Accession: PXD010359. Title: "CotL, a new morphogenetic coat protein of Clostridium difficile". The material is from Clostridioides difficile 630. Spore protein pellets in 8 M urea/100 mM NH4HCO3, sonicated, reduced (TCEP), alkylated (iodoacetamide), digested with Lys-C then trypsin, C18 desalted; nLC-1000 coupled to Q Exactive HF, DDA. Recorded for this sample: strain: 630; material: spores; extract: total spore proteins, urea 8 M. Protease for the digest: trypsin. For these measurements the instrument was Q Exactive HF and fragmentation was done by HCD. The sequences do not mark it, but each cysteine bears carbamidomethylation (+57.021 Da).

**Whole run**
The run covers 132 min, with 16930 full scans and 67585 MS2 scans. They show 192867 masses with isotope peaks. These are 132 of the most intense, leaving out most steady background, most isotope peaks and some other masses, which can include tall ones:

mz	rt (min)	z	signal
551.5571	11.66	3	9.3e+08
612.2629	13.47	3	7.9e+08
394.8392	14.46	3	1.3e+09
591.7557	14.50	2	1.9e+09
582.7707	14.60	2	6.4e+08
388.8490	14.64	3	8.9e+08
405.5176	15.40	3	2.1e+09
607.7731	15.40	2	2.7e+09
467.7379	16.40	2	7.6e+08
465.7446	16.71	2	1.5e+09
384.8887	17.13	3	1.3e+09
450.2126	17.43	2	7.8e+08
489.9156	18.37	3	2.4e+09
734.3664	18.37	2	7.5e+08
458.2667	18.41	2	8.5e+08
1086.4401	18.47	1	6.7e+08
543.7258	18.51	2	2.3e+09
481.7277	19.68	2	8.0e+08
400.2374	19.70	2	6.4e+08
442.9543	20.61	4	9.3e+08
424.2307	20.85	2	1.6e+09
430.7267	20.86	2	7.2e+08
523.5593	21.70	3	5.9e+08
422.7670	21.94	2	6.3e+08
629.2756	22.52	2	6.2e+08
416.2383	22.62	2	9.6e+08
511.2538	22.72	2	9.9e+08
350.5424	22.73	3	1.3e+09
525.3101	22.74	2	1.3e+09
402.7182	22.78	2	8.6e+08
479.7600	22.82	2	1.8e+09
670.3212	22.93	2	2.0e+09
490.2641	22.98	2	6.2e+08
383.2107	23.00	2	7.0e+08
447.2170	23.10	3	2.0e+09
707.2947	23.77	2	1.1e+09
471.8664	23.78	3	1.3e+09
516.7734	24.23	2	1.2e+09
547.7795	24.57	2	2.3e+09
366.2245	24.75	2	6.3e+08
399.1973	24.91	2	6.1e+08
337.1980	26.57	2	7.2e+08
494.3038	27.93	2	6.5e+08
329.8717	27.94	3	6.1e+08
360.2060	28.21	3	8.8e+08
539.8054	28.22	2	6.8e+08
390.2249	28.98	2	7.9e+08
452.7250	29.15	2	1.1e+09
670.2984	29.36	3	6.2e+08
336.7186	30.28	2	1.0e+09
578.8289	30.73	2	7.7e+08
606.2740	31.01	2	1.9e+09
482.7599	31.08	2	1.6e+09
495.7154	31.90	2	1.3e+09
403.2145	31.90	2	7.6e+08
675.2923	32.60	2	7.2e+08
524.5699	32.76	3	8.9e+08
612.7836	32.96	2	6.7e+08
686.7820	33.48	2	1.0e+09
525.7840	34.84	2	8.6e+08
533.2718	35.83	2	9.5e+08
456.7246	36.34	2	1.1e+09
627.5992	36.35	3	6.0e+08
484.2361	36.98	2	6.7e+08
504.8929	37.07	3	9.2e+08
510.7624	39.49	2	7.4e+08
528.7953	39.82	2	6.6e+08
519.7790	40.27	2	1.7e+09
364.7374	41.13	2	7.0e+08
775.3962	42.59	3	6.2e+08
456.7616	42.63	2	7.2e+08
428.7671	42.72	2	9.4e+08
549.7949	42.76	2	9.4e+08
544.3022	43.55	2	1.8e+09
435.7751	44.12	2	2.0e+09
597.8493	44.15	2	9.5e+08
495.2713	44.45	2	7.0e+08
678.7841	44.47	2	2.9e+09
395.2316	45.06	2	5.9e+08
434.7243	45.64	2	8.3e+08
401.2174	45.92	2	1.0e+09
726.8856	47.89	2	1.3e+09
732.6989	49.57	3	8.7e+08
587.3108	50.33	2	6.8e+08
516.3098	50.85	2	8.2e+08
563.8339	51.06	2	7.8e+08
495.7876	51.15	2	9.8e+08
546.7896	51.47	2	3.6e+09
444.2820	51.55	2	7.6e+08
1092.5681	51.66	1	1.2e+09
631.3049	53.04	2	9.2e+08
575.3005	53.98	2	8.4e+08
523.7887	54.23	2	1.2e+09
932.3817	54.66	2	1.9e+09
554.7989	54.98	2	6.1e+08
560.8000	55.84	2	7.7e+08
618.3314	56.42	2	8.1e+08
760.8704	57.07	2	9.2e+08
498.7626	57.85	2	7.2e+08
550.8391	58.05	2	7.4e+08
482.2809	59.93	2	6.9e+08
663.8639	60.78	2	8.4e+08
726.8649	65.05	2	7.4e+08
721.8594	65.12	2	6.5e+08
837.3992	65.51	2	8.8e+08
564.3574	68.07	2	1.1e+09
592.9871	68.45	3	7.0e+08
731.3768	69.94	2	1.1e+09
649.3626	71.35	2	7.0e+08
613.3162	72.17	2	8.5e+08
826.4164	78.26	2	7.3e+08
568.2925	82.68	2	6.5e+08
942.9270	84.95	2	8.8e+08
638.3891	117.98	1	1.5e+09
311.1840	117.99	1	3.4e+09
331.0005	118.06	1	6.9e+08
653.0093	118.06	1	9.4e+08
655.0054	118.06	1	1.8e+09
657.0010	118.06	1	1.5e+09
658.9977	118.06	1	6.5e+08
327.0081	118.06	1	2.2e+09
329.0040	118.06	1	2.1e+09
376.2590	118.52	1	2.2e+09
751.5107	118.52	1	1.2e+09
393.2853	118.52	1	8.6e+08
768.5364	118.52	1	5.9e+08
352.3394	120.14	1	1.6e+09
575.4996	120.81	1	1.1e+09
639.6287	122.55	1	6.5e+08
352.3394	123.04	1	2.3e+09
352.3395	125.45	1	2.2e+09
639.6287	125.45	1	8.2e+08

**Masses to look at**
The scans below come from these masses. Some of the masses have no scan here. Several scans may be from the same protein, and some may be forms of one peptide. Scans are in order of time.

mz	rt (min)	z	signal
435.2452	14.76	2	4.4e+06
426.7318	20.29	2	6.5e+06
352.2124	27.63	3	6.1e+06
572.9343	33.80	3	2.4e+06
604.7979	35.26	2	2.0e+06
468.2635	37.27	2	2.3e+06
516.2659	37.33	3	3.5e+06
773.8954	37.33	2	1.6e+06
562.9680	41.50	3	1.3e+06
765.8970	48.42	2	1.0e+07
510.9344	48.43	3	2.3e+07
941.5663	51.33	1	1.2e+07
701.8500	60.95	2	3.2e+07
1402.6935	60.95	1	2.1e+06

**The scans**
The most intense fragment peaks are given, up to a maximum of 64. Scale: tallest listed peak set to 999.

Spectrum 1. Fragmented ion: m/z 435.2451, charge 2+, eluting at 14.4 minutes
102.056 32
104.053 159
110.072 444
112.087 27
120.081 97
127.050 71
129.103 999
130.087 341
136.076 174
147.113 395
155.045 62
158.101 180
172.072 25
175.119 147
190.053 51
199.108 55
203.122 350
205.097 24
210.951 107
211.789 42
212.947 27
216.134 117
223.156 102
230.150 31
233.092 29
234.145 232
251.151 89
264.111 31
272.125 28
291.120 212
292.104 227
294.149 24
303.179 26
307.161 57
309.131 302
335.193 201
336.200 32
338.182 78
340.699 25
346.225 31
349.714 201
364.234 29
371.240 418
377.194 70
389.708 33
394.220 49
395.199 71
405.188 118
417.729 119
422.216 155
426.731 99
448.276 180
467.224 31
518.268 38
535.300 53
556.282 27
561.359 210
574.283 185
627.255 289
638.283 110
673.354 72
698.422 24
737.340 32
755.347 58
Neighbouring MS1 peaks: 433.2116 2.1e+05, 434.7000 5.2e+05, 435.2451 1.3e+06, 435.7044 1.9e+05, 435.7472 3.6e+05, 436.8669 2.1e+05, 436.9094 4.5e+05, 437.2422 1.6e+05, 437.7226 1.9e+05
Proposed sequence: GNHIITSK
ID confidence: secure, 99%
Protein: Cysteine desulfurase IscS (iscS2, Q18BE4)
Interpreted peaks: imm. H 110.072, y1-18 129.103, y1-17 130.087, y1 147.113, b2-17 155.045, b2 172.072, y2-18 216.134, HI-28 internal 223.156, y2 234.145, HI internal 251.151, b3-18 291.120, b3-17 292.104, b3 309.131, y3 335.193, y6^2 349.714, HII internal 364.234, a4 394.220, b4-17 405.188, b4 422.216, precursor-17^2 426.731, y4 448.276, b5-17 518.268, b5 535.300, y5 561.359, y6 698.422

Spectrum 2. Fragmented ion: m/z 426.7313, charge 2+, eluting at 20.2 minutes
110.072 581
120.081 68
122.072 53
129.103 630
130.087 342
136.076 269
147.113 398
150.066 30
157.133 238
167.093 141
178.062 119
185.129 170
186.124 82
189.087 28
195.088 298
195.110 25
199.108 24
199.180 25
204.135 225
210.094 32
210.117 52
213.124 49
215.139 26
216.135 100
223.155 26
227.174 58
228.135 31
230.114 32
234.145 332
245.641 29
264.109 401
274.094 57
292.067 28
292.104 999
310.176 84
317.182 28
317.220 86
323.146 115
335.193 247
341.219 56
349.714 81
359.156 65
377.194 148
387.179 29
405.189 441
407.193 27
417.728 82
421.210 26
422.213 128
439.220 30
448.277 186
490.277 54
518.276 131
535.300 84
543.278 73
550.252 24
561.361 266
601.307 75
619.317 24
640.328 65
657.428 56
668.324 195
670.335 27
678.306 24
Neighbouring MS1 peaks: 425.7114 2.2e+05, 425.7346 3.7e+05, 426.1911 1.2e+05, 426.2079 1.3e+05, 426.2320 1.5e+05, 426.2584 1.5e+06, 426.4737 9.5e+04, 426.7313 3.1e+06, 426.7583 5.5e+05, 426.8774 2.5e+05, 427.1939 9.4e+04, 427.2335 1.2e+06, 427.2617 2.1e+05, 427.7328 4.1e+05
Against scan 1, the neutral mass is about 17.03 Da lighter. The peaks in common include that scan's y1, y2, y3, y4, y5 and y6^2. Moved by the same mass: scan 1's b3 to 292.104, b4 to 405.189, b5 to 518.276.
Proposed sequence: GN(-nh3)HIITSK
ID confidence: favoured, 75%
Protein: Cysteine desulfurase IscS (iscS2, Q18BE4), if the peptide is right
Interpreted peaks: imm. H 110.072, y1-18 129.103, y1-17 130.087, y1 147.113, TS internal 189.087, II-28 internal 199.180, IT internal 215.139, y2-18 216.135, II internal 227.174, y2 234.145, a3 264.109, b3-18 274.094, b3 292.104, y3-18 317.182, y3 335.193, y6^2 349.714, a4 377.194, b4-18 387.179, b4 405.189, precursor-18^2 417.728, y4 448.277, a5 490.277, b5 518.276, y5 561.361, b6-18 601.307, b6 619.317

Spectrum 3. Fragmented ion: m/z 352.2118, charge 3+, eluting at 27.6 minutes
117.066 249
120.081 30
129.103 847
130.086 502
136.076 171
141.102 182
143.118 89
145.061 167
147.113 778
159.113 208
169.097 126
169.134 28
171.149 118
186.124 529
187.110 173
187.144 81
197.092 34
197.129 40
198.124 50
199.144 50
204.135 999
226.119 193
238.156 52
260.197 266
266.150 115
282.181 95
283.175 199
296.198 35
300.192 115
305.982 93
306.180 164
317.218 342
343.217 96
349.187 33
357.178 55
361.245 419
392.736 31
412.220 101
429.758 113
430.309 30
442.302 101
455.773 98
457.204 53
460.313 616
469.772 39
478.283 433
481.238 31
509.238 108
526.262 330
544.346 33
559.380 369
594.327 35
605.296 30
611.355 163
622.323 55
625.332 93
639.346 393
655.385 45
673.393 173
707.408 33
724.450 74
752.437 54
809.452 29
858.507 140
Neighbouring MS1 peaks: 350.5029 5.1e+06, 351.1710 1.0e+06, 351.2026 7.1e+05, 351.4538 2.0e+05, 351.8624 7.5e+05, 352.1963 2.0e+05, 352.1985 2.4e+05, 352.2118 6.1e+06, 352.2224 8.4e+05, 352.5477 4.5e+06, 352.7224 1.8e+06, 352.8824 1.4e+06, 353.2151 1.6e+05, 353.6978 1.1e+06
Proposed sequence: VSKYFLGIK
ID confidence: uncertain, 60%
Protein: Lantibiotic ABC transporter ATP-binding protein (ybhF_4, A0AAX3H153), if the peptide is right
Interpreted peaks: imm. F 120.081, y1-18 129.103, y1-17 130.086, imm. Y 136.076, y1 147.113, y3^2 159.113, b2-18 169.097, b2 187.110, y2 260.197, y3-17 300.192, y3 317.218, y4 430.309, y8-17^2 469.772, y8^2 478.283, b5 625.332

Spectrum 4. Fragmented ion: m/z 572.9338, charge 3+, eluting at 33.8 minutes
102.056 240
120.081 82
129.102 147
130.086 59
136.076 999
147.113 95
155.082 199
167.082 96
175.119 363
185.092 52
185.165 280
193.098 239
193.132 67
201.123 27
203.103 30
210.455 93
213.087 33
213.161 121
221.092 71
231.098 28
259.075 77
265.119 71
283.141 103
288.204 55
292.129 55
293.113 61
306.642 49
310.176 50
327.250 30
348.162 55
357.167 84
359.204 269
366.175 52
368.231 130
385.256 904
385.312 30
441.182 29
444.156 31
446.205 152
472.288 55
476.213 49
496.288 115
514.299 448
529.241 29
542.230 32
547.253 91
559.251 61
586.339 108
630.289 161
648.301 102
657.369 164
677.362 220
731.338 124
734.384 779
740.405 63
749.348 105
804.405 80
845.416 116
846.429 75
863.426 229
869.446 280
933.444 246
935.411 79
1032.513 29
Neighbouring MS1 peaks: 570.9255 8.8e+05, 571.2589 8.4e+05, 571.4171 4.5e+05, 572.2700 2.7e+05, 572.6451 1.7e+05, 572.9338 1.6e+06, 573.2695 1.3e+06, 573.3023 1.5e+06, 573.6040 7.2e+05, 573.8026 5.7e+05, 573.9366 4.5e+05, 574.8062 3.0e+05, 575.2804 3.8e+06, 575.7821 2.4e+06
Proposed sequence: no confident match
Seems to contain ions of: IVEM(ox)ANIPSR, 2+, precursor 573.30. Ions: y1 175.119, b2 213.161, y3 359.204, y4 472.288, y6 657.369, y7 804.405, y8 933.444, y9 1032.513

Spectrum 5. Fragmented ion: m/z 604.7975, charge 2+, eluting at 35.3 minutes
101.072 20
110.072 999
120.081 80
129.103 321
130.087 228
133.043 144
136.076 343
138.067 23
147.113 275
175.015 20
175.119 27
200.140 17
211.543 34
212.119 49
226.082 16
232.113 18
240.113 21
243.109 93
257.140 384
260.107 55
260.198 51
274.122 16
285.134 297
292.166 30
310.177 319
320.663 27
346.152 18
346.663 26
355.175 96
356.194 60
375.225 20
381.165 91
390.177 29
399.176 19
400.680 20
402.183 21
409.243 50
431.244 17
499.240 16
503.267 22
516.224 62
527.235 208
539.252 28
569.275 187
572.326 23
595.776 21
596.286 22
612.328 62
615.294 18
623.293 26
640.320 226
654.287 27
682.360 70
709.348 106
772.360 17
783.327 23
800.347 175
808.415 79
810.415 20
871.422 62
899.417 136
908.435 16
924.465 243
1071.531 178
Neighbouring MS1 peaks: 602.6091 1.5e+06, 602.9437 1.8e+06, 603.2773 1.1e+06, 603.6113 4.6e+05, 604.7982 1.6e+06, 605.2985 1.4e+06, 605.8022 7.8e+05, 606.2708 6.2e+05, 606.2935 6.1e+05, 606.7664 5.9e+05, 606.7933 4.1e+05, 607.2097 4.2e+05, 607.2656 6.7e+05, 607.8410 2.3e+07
Proposed sequence: HFNQICVYK
ID confidence: secure, 99%
Protein: CGNR zinc finger domain-containing protein (CD630_08460, Q18A47)
Interpreted peaks: imm. Q 101.072, imm. H 110.072, imm. F 120.081, y1-18 129.103, y1-17 130.087, imm. C(cam) 133.043, imm. Y 136.076, y1 147.113, CV-28 internal 232.113, NQ internal 243.109, a2 257.140, CV internal 260.107, IC internal 274.122, b2 285.134, y2-18 292.166, y2 310.177, b5^2 320.663, NQI internal 356.194, b3-18 381.165, FNQ internal 390.177, b3 399.176, b6^2 400.680, QIC internal 402.183, y3 409.243, a4 499.240, NQIC internal 516.224, b4 527.235, y4 569.275, precursor-17^2 596.286, a5 612.328, b5-17 623.293, b5 640.320, y5 682.360, a6 772.360, b6-17 783.327, b6 800.347, y6 810.415, a7 871.422, b7 899.417, y7 924.465, y8 1071.531

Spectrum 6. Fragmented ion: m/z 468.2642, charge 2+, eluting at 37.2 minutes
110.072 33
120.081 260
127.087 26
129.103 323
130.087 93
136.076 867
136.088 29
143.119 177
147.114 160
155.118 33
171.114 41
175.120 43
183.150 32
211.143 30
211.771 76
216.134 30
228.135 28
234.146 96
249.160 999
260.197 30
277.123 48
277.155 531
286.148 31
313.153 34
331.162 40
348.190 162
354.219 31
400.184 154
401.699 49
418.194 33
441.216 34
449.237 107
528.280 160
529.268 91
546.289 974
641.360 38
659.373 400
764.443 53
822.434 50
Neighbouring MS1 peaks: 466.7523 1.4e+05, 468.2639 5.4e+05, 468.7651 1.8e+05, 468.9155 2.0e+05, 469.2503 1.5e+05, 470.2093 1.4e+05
Proposed sequence: IYIPTNSK
ID confidence: secure, 99%
Protein: CGNR zinc finger domain-containing protein (CD630_08460, Q18A47)
Interpreted peaks: y1-18 129.103, y1-17 130.087, imm. Y 136.076, y1 147.114, IP-28 internal 183.150, IP internal 211.143, y2-18 216.134, y2 234.146, a2 249.160, b2 277.155, PTN internal 313.153, y3-17 331.162, y3 348.190, PTNS internal 400.184, y4 449.237, y5-18 528.280, y5-17 529.268, y5 546.289, y6-18 641.360, y6 659.373, y7 822.434

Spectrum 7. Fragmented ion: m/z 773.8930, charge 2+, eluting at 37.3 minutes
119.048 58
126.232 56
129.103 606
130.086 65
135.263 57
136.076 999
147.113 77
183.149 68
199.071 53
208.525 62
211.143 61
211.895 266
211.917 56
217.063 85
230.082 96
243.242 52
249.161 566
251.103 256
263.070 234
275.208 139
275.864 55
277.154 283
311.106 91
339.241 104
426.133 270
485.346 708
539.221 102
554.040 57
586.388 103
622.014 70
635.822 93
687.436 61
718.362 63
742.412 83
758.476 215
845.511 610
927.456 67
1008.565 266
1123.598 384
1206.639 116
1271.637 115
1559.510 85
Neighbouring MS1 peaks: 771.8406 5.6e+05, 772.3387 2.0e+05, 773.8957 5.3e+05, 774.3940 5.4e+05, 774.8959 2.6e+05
Proposed sequence: LYM(ox)DYSATTPIKK
ID confidence: secure, 99%
Protein: Cysteine desulfurase IscS (iscS2, Q18BE4)
Interpreted peaks: y1-18 129.103, y1-17 130.086, imm. Y 136.076, y1 147.113, PI-28 internal 183.149, PI internal 211.143, a2 249.161, YS internal 251.103, M(ox)D internal 263.070, y2 275.208, b2 277.154, YM(ox) internal 311.106, PIK internal 339.241, YM(ox)D internal 426.133, y4 485.346, b4 539.221, y5 586.388, y11^2 635.822, y6 687.436, y7 758.476, y8 845.511, y9 1008.565, y10 1123.598, y11-64 1206.639

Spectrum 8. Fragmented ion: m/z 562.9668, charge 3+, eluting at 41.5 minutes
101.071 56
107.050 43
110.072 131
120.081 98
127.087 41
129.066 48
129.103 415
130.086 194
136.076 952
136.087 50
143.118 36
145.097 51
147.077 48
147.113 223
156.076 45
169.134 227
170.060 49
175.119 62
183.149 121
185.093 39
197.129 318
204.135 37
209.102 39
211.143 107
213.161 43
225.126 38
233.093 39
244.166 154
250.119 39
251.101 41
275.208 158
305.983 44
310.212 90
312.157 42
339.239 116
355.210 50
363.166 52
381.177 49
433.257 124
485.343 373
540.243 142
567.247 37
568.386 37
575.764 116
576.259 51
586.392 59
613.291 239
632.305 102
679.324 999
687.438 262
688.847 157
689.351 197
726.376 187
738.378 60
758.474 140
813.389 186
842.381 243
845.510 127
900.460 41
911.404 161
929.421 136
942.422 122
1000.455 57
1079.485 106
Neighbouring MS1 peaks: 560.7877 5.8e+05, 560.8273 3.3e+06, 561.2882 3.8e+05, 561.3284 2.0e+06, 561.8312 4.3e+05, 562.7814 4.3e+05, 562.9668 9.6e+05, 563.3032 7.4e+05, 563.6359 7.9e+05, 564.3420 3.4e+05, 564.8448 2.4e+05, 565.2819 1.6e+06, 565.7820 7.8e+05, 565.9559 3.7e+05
Compared with scan 7, this peptide measures about 140.11 Da heavier. The peaks in common include scan 7's y1, y2, y4, y5, y6, y7 and y8. Shifted by that mass: scan 7's b4 to 679.324 (b5 here).
Proposed sequence: RLYMDYSATTPIKK
ID confidence: secure, 99%
Protein: Cysteine desulfurase IscS (iscS2, Q18BE4)
Interpreted peaks: b2-17^2 127.087, y1-18 129.103, y1-17 130.086, imm. Y 136.076, y1 147.113, PI-28 internal 183.149, PI internal 211.143, YS-18 internal 233.093, YS internal 251.101, y2 275.208, PIK internal 339.239, b3 433.257, y4 485.343, y5-18 568.386, y5 586.392, b5 679.324, y6 687.438, y7 758.474, b6 842.381, y8 845.510, b7-18 911.404, b7 929.421, b8 1000.455

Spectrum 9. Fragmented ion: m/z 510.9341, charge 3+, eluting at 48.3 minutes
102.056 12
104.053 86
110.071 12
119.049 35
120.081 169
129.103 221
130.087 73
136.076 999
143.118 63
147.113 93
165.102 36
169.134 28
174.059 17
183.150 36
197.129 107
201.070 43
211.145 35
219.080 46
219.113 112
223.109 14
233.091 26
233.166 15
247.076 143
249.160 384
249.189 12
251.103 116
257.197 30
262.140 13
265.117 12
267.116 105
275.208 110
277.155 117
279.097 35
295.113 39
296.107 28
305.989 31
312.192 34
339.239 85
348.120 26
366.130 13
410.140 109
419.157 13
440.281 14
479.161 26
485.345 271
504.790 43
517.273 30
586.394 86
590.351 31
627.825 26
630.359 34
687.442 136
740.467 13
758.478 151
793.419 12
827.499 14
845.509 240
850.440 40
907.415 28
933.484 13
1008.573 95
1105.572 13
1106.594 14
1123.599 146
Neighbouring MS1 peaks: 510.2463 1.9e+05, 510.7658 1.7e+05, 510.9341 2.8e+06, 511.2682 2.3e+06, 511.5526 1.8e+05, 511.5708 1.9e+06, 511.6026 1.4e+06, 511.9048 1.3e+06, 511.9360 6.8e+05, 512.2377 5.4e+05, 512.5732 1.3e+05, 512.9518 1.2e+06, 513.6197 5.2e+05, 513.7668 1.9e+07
Relative to scan 7, the neutral mass is about 15.99 Da lighter. Recurring here: scan 7's y2, y4, y5, y6, y7, y8, y9 and y10. Shifted by that mass, divided by the ion's charge: scan 7's y11^2 to 627.825.
Proposed sequence: LYMDYSATTPIKK
ID confidence: secure, 99%
Protein: Cysteine desulfurase IscS (iscS2, Q18BE4)
Interpreted peaks: imm. M 104.053, y1-18 129.103, y1-17 130.087, imm. Y 136.076, y1 147.113, PI-28 internal 183.150, PI internal 211.145, MD-28 internal 219.080, YS-28 internal 223.109, YS-18 internal 233.091, MD internal 247.076, a2 249.160, YS internal 251.103, y2-18 257.197, YM-28 internal 267.116, y2 275.208, b2 277.155, DY internal 279.097, YM internal 295.113, TPI internal 312.192, PIK internal 339.239, DYS-18 internal 348.120, DYS internal 366.130, YMD internal 410.140, y4 485.345, y9^2 504.790, y5 586.394, y11^2 627.825, y6 687.442, y7-18 740.467, y7 758.478, y8-18 827.499, y8 845.509, y9 1008.573, y10 1123.599

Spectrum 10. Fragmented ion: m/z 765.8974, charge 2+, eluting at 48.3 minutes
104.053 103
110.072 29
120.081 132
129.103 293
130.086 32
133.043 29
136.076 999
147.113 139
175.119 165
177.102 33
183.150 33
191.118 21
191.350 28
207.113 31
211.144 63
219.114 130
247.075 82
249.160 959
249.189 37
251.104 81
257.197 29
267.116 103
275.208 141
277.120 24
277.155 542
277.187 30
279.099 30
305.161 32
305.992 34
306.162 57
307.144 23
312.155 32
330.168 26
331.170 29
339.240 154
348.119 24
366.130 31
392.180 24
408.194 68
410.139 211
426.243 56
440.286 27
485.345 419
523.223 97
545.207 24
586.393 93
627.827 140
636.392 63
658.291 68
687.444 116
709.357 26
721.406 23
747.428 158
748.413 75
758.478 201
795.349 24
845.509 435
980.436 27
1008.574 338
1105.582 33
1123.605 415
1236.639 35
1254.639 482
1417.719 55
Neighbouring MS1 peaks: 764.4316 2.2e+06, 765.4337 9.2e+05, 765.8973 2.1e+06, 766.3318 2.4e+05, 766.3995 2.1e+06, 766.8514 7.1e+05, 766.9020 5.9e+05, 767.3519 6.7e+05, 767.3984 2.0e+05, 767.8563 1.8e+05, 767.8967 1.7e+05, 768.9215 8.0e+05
Same neutral mass as scan 9, in a different charge state and at about the same time. The peaks in common include scan 9's y4, y5, y6, y7, y8, y9, y10 and y11^2.
Proposed sequence: LYMDYSATTPIKK
ID confidence: secure, 99%
Protein: Cysteine desulfurase IscS (iscS2, Q18BE4)
Interpreted peaks: imm. M 104.053, y1-18 129.103, y1-17 130.086, imm. Y 136.076, y1 147.113, PI-28 internal 183.150, PI internal 211.144, MD internal 247.075, a2 249.160, YS internal 251.104, y2-18 257.197, y2 275.208, b2 277.155, DY internal 279.099, PIK internal 339.240, DYS-18 internal 348.119, DYS internal 366.130, b3 408.194, YMD internal 410.139, TPIK internal 440.286, y4 485.345, b4 523.223, y5 586.393, y11^2 627.827, y6 687.444, y12^2 709.357, y7 758.478, y8 845.509, y9 1008.574, y10-18 1105.582, y10 1123.605, y11-18 1236.639, y11 1254.639

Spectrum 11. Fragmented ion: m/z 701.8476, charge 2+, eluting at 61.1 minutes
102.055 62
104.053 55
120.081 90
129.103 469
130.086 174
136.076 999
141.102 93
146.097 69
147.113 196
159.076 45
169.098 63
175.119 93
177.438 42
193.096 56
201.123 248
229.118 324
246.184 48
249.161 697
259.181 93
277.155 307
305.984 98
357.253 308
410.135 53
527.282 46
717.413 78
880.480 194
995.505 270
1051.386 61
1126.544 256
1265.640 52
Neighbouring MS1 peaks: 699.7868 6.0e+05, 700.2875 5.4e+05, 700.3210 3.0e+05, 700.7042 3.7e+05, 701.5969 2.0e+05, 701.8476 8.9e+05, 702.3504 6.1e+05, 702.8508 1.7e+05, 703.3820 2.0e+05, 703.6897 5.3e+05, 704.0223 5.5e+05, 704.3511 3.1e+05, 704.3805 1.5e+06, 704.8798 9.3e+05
Compared with scan 10, the neutral mass is about 128.10 Da lighter. Shared peaks include scan 10's b2 and y1. Moved by the same mass: that scan's y4 to 357.253 (y3 here), y8 to 717.413 (y7 here), y9 to 880.480 (y8 here), y10 to 995.505 (y9 here), y11 to 1126.544 (y10 here).
Proposed sequence: LYMDYSATTPIK
ID confidence: secure, 99%
Protein: Cysteine desulfurase IscS (iscS2, Q18BE4)
Interpreted peaks: imm. M 104.053, y1-18 129.103, y1-17 130.086, imm. Y 136.076, y1 147.113, SA internal 159.076, a2 249.161, b2 277.155, y3 357.253, YMD internal 410.135, y7 717.413, y8 880.480, y9 995.505, y10 1126.544

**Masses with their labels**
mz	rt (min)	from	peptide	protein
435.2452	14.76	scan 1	GNHIITSK	iscS2
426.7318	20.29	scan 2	GN(-nh3)HIITSK (uncertain)	iscS2, if the peptide is right
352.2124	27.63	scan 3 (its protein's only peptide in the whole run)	VSKYFLGIK (uncertain)	Lantibiotic ABC transporter ATP-binding protein (A0AAX3H153), if the peptide is right (rests on one peptide)
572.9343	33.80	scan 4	unlabelled	-
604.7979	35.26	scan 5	HFNQICVYK	CGNR zinc finger domain-containing protein (Q18A47)
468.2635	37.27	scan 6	IYIPTNSK	CGNR zinc finger domain-containing protein (Q18A47)
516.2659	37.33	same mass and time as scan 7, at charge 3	LYM(ox)DYSATTPIKK	iscS2
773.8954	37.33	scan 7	LYM(ox)DYSATTPIKK	iscS2
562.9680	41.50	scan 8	RLYMDYSATTPIKK	iscS2
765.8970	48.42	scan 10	LYMDYSATTPIKK	iscS2
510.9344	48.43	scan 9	LYMDYSATTPIKK	iscS2
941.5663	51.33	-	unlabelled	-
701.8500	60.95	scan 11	LYMDYSATTPIK	iscS2
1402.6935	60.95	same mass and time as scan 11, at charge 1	LYMDYSATTPIK	iscS2

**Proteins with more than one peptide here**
- Scans 1, 7, 8, 9, 10 and 11: 4 peptides of Cysteine desulfurase IscS (iscS2, Q18BE4). These scans cover residues 5-18 and 92-99 of its 397 residues. Scan 2 may belong here too.
- Scans 5 and 6: 2 peptides of CGNR zinc finger domain-containing protein (CD630_08460, Q18A47). These scans cover residues 197-205 and 274-281 of its 306 residues.